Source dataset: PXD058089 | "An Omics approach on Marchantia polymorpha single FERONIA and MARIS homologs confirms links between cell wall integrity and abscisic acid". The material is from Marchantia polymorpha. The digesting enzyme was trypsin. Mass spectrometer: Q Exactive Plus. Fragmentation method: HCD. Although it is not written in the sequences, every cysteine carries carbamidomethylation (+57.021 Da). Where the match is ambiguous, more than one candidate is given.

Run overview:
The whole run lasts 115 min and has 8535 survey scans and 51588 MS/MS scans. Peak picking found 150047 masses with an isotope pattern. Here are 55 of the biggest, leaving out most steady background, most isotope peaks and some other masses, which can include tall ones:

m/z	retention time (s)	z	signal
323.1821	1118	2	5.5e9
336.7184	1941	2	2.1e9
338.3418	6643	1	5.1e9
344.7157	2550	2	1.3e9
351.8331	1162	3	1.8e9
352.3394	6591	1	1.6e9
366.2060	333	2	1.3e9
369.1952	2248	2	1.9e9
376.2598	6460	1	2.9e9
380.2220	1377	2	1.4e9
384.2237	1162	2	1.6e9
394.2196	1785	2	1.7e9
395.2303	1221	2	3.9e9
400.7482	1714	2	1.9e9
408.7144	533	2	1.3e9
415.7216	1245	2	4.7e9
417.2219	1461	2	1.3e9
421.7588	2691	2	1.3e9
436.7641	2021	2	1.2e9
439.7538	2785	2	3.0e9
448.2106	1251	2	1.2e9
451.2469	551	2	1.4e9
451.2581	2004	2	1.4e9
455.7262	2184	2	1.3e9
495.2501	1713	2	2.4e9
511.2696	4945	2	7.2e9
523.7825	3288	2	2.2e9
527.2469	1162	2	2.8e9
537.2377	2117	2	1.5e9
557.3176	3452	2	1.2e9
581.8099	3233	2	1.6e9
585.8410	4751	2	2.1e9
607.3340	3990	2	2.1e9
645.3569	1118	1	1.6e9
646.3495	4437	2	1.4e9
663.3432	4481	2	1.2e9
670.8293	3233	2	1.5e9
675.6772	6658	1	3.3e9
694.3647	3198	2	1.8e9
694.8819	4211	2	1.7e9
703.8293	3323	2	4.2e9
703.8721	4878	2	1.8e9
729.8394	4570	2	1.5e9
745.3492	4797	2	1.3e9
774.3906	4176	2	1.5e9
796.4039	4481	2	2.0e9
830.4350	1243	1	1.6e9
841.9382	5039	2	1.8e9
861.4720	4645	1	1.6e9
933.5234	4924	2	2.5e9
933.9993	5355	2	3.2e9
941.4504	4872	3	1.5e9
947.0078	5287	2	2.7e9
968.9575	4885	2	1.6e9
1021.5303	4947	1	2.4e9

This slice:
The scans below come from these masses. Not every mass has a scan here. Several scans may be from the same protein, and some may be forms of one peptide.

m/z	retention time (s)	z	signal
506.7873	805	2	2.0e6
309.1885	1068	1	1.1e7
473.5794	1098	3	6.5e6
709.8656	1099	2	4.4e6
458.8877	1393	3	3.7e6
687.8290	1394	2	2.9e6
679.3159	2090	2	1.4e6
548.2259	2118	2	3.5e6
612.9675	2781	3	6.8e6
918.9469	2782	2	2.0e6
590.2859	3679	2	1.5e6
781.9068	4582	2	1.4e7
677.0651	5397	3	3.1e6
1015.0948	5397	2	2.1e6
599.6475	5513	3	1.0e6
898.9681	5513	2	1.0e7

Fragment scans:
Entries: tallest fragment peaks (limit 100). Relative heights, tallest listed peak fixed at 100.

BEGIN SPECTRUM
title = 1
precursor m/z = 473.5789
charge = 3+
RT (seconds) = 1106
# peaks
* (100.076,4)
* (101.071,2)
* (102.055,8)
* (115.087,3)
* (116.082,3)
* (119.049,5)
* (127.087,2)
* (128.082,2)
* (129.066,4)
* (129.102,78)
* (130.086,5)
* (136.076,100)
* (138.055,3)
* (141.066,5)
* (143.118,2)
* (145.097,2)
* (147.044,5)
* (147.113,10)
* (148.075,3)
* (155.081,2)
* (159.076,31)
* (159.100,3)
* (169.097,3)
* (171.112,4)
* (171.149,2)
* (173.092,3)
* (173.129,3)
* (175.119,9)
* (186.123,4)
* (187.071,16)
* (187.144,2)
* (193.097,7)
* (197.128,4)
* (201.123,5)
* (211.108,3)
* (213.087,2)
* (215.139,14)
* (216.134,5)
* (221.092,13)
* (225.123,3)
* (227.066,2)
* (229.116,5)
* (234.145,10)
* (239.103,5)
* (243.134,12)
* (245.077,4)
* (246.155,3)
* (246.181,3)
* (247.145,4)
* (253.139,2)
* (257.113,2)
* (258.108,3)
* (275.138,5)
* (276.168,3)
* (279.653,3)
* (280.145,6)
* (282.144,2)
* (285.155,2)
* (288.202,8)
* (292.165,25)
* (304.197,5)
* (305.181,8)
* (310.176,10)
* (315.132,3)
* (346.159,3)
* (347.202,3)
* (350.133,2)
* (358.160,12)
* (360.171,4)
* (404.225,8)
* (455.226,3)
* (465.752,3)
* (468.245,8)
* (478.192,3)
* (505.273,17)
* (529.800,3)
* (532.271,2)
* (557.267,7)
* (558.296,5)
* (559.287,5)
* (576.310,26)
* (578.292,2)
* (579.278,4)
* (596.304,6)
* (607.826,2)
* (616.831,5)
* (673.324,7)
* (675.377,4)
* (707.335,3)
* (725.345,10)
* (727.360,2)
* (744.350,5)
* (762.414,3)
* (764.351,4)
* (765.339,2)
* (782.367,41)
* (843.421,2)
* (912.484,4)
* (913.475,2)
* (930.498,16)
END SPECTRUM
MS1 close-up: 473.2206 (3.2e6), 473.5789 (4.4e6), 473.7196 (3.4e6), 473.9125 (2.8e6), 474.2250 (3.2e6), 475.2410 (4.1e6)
Possible peptides:
* DASSKPASVATQTR | confident
Source protein: Splicing factor 3A subunit 1 (AXG93_4542s1050, A0A176W0I9)
Identified fragments:
- 159.076: a2
- 576.310: y5
- 505.273: y4
- 187.071: b2
- 930.498: y9
- 175.119: y1
- 404.225: y3
- 280.145: y5-NH3++
- 558.296: y5-H2O
- 744.350: b8
- 559.287: y5-NH3
- 616.831: y12++
- 675.377: y6
- 912.484: y9-H2O
- 465.752: y9++
- 762.414: y7
- 279.653: y5-H2O++
- 529.800: y10++
- 276.168: y2
- 253.139: y4++
- 843.421: b9
- 607.826: y12-H2O++
- 913.475: y9-NH3
- 101.071: imm(Q)

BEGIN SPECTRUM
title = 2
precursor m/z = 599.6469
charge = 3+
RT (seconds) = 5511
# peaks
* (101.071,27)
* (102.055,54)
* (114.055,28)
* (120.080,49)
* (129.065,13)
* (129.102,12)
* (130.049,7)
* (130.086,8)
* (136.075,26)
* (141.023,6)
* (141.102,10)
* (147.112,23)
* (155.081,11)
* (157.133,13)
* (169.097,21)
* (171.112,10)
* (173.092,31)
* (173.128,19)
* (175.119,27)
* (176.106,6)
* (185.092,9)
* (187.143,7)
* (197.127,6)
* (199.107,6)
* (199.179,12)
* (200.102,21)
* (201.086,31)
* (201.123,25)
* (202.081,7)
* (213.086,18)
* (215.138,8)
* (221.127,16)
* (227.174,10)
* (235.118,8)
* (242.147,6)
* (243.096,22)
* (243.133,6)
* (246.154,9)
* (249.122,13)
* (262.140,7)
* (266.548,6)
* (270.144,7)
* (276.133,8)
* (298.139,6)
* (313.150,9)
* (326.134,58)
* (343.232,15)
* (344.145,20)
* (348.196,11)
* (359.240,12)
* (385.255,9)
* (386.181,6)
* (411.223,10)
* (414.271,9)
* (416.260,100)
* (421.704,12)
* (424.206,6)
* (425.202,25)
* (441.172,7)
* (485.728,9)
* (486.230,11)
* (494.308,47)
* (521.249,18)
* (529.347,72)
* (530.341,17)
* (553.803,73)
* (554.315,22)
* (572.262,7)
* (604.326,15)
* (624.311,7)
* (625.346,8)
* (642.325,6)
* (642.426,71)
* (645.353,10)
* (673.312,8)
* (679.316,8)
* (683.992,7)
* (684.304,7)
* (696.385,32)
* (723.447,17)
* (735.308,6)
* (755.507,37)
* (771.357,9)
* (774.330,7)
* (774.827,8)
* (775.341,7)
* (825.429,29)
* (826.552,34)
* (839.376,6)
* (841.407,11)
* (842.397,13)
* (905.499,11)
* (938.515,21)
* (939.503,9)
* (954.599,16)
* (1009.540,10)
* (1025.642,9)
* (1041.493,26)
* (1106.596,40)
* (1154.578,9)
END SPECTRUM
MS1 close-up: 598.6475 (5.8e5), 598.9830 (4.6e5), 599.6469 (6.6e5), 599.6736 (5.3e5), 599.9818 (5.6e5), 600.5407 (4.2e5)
Possible peptides:
* [Acetyl]-AETVFTPALEAMPHIK | confident
Source protein: Glycolipid transfer protein domain-containing protein (MARPO_0109s0041, A0A2R6WCN2)
Identified fragments:
- 553.803: y10++
- 326.134: b3-H2O
- 102.055: imm(E)
- 120.080: imm(F)
- 494.308: y4
- 1106.596: y10
- 696.385: y6
- 825.429: y7
- 114.055: b1
- 425.202: b4-H2O
- 147.112: y1
- 243.096: b2
- 938.515: y8
- 344.145: b3
- 604.326: y11++
- 129.102: y1-H2O
- 841.407: b8-H2O
- 1009.540: y9
- 411.223: internal-PALE
- 1154.578: b11-H2O
- 130.086: y1-NH3
- 625.346: y5
- 673.312: b6-H2O
- 270.144: internal-TPA
- 572.262: b5-H2O
Apparently also in the isolation window: AEGGGLSAQAQAILLGIAR, 3+, precursor 599.34. Ions: y1 175.119, b2 201.086, y2 246.154, y3 359.240, y4 416.260, y5 529.347, y6 642.426, y7 755.507, b9 771.357, y8 826.552, b10 842.397, y10 1025.642, b12 1041.493

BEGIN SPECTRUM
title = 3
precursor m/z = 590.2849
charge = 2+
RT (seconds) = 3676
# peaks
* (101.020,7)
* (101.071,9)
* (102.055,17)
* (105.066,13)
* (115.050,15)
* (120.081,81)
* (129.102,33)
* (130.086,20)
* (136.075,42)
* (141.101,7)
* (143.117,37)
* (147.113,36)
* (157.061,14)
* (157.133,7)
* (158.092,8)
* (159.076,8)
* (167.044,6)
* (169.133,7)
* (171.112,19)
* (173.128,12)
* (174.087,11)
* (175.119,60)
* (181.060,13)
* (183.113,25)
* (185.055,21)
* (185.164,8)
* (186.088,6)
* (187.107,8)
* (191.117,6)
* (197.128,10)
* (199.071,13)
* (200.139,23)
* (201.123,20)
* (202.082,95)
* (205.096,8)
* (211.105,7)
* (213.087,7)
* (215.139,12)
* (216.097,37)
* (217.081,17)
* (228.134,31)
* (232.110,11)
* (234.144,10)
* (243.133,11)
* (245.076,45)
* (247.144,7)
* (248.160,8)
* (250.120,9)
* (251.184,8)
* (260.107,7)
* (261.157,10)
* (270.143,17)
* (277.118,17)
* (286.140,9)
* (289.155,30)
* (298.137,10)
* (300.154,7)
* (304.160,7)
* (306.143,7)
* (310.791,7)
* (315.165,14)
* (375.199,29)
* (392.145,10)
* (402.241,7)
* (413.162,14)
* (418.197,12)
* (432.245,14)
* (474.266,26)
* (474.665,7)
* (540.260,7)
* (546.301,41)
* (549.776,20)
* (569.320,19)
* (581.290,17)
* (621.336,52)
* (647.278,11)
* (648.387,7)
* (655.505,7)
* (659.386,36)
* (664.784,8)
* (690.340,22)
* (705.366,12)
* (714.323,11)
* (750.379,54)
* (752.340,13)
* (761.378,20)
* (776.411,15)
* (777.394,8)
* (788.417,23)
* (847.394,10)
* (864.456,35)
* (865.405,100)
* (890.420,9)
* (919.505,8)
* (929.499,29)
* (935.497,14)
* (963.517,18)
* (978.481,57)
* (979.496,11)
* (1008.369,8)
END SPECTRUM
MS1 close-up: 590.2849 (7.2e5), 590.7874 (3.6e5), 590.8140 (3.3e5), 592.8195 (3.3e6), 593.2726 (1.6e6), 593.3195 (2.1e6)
Possible peptides:
* SNLDEFVAER | confident
Source protein: J domain-containing protein (MARPO_0055s0055, A0A2R6WV98)
Identified fragments:
- 865.405: y7
- 202.082: b2
- 120.081: imm(F)
- 175.119: y1
- 978.481: y8
- 750.379: y6
- 621.336: y5
- 375.199: y3
- 474.266: y4
- 185.055: b2-NH3
- 102.055: imm(E)
- 315.165: b3
- 413.162: b4-NH3
- 174.087: a2
- 298.137: b3-NH3
- 847.394: y7-H2O
- 392.145: internal-DEF
- 158.092: y1-NH3
- 304.160: y2
- 300.154: internal-VAE

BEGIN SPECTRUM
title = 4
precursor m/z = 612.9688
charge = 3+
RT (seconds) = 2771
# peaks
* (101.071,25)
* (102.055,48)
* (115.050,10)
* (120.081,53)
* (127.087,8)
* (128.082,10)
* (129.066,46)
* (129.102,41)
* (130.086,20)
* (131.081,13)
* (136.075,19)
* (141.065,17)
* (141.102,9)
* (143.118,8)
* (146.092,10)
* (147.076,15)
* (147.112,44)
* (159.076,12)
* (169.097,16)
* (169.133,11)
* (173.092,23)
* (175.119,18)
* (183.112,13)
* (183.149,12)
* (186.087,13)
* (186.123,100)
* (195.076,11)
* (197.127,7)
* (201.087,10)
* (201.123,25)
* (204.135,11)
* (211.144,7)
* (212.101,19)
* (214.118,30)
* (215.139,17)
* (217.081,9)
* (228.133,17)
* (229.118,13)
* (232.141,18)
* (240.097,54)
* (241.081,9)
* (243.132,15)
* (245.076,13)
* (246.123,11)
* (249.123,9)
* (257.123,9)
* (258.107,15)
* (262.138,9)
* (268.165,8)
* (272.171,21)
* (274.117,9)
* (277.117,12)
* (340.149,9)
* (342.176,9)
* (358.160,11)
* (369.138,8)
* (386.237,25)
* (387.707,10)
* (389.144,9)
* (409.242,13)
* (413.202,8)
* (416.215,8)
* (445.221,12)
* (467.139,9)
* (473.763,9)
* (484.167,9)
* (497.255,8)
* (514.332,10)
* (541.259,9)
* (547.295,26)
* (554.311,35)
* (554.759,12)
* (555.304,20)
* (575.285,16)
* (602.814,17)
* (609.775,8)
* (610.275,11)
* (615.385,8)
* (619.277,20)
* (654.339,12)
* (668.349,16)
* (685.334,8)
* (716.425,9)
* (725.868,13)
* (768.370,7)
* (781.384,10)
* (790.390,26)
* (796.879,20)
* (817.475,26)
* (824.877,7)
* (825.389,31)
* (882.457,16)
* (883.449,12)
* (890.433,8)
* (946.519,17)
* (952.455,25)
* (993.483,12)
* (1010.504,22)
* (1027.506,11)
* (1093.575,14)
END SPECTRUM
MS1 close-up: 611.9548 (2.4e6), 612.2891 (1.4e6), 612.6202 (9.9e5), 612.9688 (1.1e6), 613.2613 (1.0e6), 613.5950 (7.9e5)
Possible peptides:
* EQEDLEFETTTKPAAK | confident
Source protein: Splicing factor 3A subunit 1 (AXG93_4542s1050, A0A176W0I9)
Identified fragments:
- 240.097: b2-H2O
- 120.081: imm(F)
- 102.055: a1
- 147.112: y1
- 129.102: y1-H2O
- 817.475: y8
- 547.295: y10++
- 790.390: y14++
- 101.071: imm(Q)
- 201.123: y2-NH3
- 386.237: y4
- 130.086: y1-NH3
- 602.814: y11-H2O++
- 946.519: y9
- 668.349: y12++
- 258.107: b2
- 1093.575: y10
- 725.868: y13++
- 409.242: y8++
- 358.160: internal-EDL
- 514.332: y5
- 781.384: y14-H2O++
- 241.081: b2-NH3
- 484.167: b4-H2O
- 716.425: y7
- 340.149: internal-EDL-H2O
- 473.763: y9++
- 615.385: y6
- 369.138: b3-H2O

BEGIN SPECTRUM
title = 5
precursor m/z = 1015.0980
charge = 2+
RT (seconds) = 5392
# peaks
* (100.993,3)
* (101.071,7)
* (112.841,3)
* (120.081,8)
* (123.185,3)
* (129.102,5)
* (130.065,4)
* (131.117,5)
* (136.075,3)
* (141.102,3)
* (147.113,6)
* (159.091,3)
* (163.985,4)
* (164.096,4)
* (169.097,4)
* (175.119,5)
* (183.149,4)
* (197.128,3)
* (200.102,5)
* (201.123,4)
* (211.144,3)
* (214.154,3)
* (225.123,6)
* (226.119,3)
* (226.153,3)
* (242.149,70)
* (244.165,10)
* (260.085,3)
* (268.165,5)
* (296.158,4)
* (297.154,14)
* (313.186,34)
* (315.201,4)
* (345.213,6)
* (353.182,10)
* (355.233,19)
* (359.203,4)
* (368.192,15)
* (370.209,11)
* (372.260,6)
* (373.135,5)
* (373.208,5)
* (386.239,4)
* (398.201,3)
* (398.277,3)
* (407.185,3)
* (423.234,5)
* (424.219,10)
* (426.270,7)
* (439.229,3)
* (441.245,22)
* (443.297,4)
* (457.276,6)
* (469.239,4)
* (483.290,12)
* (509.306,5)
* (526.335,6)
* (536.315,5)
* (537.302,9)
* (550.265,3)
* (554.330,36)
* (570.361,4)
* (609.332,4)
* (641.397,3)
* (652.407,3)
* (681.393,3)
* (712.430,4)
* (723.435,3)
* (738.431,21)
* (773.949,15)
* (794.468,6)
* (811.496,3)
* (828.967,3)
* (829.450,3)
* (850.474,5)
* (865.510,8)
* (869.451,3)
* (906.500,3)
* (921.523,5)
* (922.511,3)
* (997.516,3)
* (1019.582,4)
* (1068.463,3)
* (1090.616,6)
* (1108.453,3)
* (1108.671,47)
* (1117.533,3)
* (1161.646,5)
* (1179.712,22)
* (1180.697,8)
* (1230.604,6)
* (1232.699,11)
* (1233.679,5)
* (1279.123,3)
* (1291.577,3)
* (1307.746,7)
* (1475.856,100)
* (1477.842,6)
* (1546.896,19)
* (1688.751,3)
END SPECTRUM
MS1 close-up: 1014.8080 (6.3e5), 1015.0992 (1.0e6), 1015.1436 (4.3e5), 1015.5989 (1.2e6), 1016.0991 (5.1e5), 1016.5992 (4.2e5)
Possible peptides:
* IQLQAPAQAPSLVAAIAAAPK | confident
Source protein: Splicing factor 3A subunit 1 (AXG93_4542s1050, A0A176W0I9)
Identified fragments:
- 1475.856: y16
- 242.149: b2
- 1108.671: y12
- 554.330: b5
- 313.186: internal-LQA
- 441.245: internal-QLQA
- 1179.712: y13
- 738.431: y16++
- 1546.896: y17
- 355.233: b3
- 773.949: y17++
- 368.192: internal-QAPA
- 297.154: internal-QAP
- 483.290: b4
- 370.209: internal-QLQ
- 244.165: y2
- 537.302: b5-NH3
- 101.071: imm(Q)
- 147.113: y1
- 526.335: a5
- 794.468: y9-NH3
- 225.123: b2-NH3
- 457.276: y5
- 200.102: internal-QA
- 850.474: b8
- 129.102: y1-H2O
- 921.523: b9
- 536.315: b5-H2O
- 712.430: y8
- 169.097: internal-AP
- 386.239: y4
- 570.361: y6
- 201.123: internal-SL
- 315.201: y3
- 214.154: a2
- 828.967: y18-H2O++
- 226.153: y2-H2O
- 681.393: y15-NH3++
- 811.496: y9
- 641.397: y7
- 141.102: internal-AP-CO

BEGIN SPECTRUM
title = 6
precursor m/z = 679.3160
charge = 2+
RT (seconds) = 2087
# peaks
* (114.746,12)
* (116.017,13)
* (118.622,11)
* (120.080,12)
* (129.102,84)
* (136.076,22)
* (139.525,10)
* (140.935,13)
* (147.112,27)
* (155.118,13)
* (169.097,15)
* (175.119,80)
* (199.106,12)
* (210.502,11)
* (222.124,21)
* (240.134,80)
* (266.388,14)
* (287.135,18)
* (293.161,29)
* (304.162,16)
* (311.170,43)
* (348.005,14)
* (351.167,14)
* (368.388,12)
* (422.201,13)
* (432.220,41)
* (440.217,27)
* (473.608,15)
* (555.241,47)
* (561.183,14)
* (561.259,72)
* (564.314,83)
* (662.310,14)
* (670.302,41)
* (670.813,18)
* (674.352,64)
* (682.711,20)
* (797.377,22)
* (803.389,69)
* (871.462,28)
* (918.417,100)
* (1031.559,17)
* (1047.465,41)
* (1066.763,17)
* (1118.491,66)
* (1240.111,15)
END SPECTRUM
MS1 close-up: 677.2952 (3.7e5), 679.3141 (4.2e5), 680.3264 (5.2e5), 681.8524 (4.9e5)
Possible peptides:
* [Gln->pyro-Glu]-QKAEDEIEQER | confident
Source protein: Splicing factor 3A subunit 1 (AXG93_4542s1050, A0A176W0I9)
Identified fragments:
- 918.417: y7
- 175.119: y1
- 240.134: b2
- 561.259: y4
- 803.389: y6
- 1118.491: y9
- 674.352: y5
- 555.241: b5
- 311.170: b3
- 670.302: parent-H2O++
- 1047.465: y8
- 432.220: y3
- 293.161: b3-H2O
- 440.217: b4
- 797.377: b7
- 222.124: b2-H2O
- 670.813: parent-NH3++
- 287.135: y2-NH3
- 304.162: y2
- 422.201: b4-H2O

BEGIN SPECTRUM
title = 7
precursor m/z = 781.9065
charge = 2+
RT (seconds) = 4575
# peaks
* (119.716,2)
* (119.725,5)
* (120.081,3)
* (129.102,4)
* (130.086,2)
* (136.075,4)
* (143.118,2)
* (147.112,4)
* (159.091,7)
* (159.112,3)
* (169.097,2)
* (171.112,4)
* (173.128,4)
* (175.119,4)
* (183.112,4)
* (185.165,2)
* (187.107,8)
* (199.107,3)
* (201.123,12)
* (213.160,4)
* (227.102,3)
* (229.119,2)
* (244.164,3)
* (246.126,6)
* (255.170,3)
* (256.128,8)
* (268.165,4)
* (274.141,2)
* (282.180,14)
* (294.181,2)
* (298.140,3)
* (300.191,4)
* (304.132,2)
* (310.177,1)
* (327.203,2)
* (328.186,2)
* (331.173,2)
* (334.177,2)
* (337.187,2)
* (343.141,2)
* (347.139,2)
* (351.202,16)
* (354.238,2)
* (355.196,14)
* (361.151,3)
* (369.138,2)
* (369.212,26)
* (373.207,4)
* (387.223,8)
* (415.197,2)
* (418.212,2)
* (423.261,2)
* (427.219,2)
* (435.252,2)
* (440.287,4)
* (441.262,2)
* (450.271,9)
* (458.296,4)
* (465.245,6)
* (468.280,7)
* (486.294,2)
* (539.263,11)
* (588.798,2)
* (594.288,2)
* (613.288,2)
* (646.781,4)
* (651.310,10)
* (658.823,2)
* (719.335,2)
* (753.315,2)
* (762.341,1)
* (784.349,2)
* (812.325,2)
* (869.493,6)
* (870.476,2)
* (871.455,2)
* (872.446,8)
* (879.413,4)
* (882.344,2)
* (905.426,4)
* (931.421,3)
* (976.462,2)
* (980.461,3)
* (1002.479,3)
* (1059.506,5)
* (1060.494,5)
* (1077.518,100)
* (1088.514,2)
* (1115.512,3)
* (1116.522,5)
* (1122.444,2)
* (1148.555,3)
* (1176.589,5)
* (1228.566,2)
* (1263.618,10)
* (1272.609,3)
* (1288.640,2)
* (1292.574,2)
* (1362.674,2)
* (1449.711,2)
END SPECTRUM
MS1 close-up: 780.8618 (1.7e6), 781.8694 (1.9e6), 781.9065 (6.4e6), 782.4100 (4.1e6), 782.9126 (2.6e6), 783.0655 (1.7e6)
Possible peptides:
* ISVSVPTVEGEGNFK | confident
Source protein: Splicing factor 3A subunit 1 (AXG93_4542s1050, A0A176W0I9)
Identified fragments:
- 1077.518: y10
- 369.212: b4-H2O
- 282.180: b3-H2O
- 201.123: b2
- 539.263: y10++
- 651.310: y6
- 1263.618: y12
- 187.107: internal-SV
- 387.223: b4
- 256.128: internal-SVS-H2O
- 468.280: b5-H2O
- 465.245: y4
- 1176.589: y11
- 1059.506: y10-H2O
- 1060.494: y10-NH3
- 147.112: y1
- 879.413: y8
- 183.112: b2-H2O
- 300.191: b3
- 458.296: a5
- 173.128: a2
- 171.112: internal-PT-CO
- 373.207: internal-SVSV
- 129.102: y1-H2O
- 980.461: y9
- 199.107: internal-PT
- 120.081: imm(F)
- 159.112: internal-SV-CO
- 486.294: b5
- 294.181: y2
- 169.097: internal-SV-H2O
- 427.219: internal-PTVE
- 274.141: internal-SVS
- 1449.711: y14
- 1362.674: y13
- 130.086: y1-NH3
- 588.798: y11++
- 594.288: y5
- 762.341: y7-H2O
Apparently also in the isolation window: DLWATASVNEDSVR, 2+, precursor 781.88. Ions: y1 175.119, b2 229.119, b3 415.197, y8 905.426, y9 976.462, y11 1148.555

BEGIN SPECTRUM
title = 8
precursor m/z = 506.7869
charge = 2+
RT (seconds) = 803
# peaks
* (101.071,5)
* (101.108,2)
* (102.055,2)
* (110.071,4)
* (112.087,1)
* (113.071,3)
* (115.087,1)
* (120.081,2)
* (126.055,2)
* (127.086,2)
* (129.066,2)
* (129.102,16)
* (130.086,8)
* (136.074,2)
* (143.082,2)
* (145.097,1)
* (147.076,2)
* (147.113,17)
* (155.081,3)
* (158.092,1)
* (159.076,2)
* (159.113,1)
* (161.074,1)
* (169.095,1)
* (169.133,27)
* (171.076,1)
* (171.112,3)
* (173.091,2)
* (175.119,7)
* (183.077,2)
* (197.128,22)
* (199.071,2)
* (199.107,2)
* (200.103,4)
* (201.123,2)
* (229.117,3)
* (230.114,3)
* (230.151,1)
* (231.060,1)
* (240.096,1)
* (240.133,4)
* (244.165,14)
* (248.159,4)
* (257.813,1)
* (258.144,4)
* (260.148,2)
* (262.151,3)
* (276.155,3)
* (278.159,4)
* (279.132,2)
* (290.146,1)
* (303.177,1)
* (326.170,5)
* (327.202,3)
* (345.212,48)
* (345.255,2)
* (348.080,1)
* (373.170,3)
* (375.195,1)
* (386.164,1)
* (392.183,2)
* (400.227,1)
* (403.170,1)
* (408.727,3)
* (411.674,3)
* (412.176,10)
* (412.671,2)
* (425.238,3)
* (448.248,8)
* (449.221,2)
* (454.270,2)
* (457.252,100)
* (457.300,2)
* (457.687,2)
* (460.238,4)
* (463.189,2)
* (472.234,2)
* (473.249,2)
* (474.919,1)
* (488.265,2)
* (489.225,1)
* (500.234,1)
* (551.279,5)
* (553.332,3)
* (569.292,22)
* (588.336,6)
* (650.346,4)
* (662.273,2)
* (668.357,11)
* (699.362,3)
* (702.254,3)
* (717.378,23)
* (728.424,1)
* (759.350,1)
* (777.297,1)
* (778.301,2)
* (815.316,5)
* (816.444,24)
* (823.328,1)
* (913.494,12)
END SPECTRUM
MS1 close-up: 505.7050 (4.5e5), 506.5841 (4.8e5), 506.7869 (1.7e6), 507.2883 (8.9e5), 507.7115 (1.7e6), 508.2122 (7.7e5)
Possible peptides:
* VPVEKDPTK | confident
Source protein: Splicing factor 3A subunit 1 (AXG93_4542s1050, A0A176W0I9)
Identified fragments:
- 457.252: y8++
- 345.212: y3
- 169.133: a2
- 816.444: y7
- 717.378: y6
- 197.128: b2
- 569.292: internal-PVEKD
- 147.113: y1
- 129.102: y1-H2O
- 913.494: y8
- 668.357: b6
- 448.248: y8-H2O++
- 130.086: y1-NH3
- 588.336: y5
- 326.170: b6-NH3++
- 460.238: y4
- 248.159: y2
- 258.144: internal-EK
- 650.346: b6-H2O
- 240.133: internal-EK-H2O
- 373.170: internal-EKD
- 425.238: b4
- 327.202: y3-H2O
- 171.112: internal-PT-CO
- 408.727: y7++
- 229.117: internal-VE
- 553.332: b5
- 699.362: y6-H2O
- 199.107: internal-PT
- 201.123: internal-VE-CO
- 102.055: imm(E)
- 101.108: imm(K)
- 230.151: y2-H2O

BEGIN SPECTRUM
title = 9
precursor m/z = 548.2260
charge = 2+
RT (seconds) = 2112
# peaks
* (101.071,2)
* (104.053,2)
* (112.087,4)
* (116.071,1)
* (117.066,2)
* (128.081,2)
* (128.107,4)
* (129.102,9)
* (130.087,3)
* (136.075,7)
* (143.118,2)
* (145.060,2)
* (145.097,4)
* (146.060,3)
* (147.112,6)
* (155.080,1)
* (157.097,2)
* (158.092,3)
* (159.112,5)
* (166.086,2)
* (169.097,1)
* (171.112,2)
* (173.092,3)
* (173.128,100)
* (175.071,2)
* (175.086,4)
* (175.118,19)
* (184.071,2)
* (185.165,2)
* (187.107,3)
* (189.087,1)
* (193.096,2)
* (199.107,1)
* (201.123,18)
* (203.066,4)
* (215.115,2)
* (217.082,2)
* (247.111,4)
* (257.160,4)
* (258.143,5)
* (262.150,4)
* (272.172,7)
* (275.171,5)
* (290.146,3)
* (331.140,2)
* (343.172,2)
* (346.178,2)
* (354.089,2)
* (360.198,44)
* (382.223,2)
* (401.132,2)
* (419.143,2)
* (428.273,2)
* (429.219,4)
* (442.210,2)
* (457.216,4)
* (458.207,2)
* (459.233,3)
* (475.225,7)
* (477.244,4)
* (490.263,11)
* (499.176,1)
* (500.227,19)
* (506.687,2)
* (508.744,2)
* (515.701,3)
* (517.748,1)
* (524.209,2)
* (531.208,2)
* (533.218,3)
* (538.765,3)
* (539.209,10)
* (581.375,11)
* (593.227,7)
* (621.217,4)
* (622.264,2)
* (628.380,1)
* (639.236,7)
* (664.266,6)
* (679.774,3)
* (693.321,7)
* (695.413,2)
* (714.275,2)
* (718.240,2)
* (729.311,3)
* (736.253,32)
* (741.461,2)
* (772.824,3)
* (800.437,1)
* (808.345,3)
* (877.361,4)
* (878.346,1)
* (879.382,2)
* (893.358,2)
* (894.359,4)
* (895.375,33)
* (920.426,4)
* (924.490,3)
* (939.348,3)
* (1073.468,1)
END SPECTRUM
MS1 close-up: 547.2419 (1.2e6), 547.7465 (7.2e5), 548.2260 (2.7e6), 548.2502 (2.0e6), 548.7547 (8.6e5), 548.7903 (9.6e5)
Possible peptides: unassigned

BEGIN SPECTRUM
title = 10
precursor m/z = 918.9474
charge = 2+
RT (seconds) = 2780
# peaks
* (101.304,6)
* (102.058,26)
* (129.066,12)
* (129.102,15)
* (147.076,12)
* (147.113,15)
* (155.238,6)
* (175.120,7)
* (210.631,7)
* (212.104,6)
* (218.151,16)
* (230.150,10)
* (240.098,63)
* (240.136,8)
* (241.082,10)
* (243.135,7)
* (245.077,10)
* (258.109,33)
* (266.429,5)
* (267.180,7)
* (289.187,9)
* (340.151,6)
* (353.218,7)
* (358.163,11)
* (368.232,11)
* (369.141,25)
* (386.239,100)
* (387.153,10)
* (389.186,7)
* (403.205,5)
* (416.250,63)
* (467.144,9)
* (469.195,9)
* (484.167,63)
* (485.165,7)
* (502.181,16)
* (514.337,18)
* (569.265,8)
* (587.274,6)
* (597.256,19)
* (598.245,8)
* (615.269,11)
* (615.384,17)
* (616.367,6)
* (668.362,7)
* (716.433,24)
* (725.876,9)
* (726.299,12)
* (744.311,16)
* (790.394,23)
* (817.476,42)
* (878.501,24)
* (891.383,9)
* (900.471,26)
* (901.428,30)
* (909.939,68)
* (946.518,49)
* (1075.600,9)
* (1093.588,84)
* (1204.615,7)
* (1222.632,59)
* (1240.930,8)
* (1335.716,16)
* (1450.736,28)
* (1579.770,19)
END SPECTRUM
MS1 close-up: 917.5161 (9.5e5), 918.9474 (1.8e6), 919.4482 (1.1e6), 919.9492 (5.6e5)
Same neutral mass as scan 4, in a different charge state and at about the same time. The peaks in common include that scan's y6, y7, y8, y9, y10, y12++, y13++ and y14++.
Possible peptides:
* EQEDLEFETTTKPAAK | confident
Source protein: Splicing factor 3A subunit 1 (AXG93_4542s1050, A0A176W0I9)
Identified fragments:
- 386.239: y4
- 1093.588: y10
- 909.939: parent-H2O++
- 484.167: b4-H2O
- 240.098: b2-H2O
- 1222.632: y11
- 946.518: y9
- 817.476: y8
- 258.109: b2
- 1450.736: y13
- 369.141: b3-H2O
- 716.433: y7
- 790.394: y14++
- 597.256: b5-H2O
- 1579.770: y14
- 514.337: y5
- 615.384: y6
- 744.311: b6
- 502.181: b4
- 1335.716: y12
- 218.151: y2
- 147.113: y1
- 129.102: y1-H2O
- 726.299: b6-H2O
- 615.269: b5
- 358.163: internal-EDL
- 368.232: y4-H2O
- 245.077: internal-ED
- 230.150: internal-TK
- 387.153: b3
- 241.082: b2-NH3
- 891.383: b7
- 725.876: y13++
- 289.187: y3
- 240.136: internal-PAA
- 598.245: b5-NH3
- 668.362: y12++
- 243.135: internal-LE
- 1204.615: y11-H2O
- 340.151: internal-EDL-H2O

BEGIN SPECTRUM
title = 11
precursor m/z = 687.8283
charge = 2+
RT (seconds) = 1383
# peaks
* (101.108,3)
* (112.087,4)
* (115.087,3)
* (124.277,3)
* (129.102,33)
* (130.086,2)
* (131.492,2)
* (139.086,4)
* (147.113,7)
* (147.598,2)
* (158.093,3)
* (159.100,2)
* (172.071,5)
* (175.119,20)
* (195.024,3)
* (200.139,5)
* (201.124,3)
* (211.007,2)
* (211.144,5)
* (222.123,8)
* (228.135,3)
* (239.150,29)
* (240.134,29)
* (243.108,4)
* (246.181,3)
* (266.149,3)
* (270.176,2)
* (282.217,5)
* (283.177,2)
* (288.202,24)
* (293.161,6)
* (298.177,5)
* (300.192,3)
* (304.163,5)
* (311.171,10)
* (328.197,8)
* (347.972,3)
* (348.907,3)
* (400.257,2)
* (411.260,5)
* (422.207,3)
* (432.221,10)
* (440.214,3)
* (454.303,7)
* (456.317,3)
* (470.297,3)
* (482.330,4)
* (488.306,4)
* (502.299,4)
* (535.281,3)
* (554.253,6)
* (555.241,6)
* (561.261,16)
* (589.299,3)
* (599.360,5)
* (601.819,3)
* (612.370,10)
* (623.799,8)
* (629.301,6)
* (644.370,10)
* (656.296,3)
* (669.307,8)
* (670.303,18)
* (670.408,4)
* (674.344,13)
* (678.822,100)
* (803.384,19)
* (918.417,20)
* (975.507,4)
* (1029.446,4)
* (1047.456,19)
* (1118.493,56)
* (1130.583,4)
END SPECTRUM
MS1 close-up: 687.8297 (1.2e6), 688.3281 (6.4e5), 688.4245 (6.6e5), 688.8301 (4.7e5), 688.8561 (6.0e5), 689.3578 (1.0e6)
Relative to scan 6, the neutral mass is about 17.02 Da heavier. Recurring here: that scan's y2, y3, y4, y5, y6, y7, y8 and y9. Shifted by that mass: that scan's b3 to 328.197.
Possible peptides:
* QKAEDEIEQER | confident
Source protein: Splicing factor 3A subunit 1 (AXG93_4542s1050, A0A176W0I9)
Identified fragments:
- 678.822: parent-H2O++
- 1118.493: y9
- 240.134: b2-NH3
- 239.150: b2-H2O
- 175.119: y1
- 918.417: y7
- 803.384: y6
- 1047.456: y8
- 561.261: y4
- 674.344: y5
- 432.221: y3
- 311.171: b3-NH3
- 623.799: y10++
- 328.197: b3
- 555.241: b5-NH3
- 554.253: b5-H2O
- 304.163: y2
- 200.139: internal-KA
- 112.087: imm(R-NH3)
- 1029.446: y8-H2O
- 440.214: b4-NH3
- 158.093: y1-NH3
- 101.108: imm(K)

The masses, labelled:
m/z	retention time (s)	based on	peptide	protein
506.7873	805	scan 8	VPVEKDPTK	Splicing factor 3A subunit 1 (A0A176W0I9)
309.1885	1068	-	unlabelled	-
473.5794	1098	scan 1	DASSKPASVATQTR	Splicing factor 3A subunit 1 (A0A176W0I9)
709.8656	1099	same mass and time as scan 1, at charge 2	DASSKPASVATQTR	Splicing factor 3A subunit 1 (A0A176W0I9)
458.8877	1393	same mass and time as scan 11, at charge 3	QKAEDEIEQER	Splicing factor 3A subunit 1 (A0A176W0I9)
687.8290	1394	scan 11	QKAEDEIEQER	Splicing factor 3A subunit 1 (A0A176W0I9)
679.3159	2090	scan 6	[Gln->pyro-Glu]-QKAEDEIEQER	Splicing factor 3A subunit 1 (A0A176W0I9)
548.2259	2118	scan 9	unlabelled	-
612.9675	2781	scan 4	EQEDLEFETTTKPAAK	Splicing factor 3A subunit 1 (A0A176W0I9)
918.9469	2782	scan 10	EQEDLEFETTTKPAAK	Splicing factor 3A subunit 1 (A0A176W0I9)
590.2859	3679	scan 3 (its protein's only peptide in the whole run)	SNLDEFVAER	J domain-containing protein (A0A2R6WV98) (rests on one peptide)
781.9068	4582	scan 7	ISVSVPTVEGEGNFK	Splicing factor 3A subunit 1 (A0A176W0I9)
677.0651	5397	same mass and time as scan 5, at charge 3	IQLQAPAQAPSLVAAIAAAPK	Splicing factor 3A subunit 1 (A0A176W0I9)
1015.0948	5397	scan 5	IQLQAPAQAPSLVAAIAAAPK	Splicing factor 3A subunit 1 (A0A176W0I9)
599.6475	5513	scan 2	[Acetyl]-AETVFTPALEAMPHIK	Glycolipid transfer protein domain-containing protein (A0A2R6WCN2)
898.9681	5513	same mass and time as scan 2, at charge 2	[Acetyl]-AETVFTPALEAMPHIK	Glycolipid transfer protein domain-containing protein (A0A2R6WCN2)

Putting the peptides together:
- Scans 1, 4, 5, 6, 7, 8, 10 and 11: 6 peptides of Splicing factor 3A subunit 1 (AXG93_4542s1050, A0A176W0I9). These scans cover residues 43-56, 121-141, 153-168, 285-295, 406-414 and 722-736 of its 807 residues.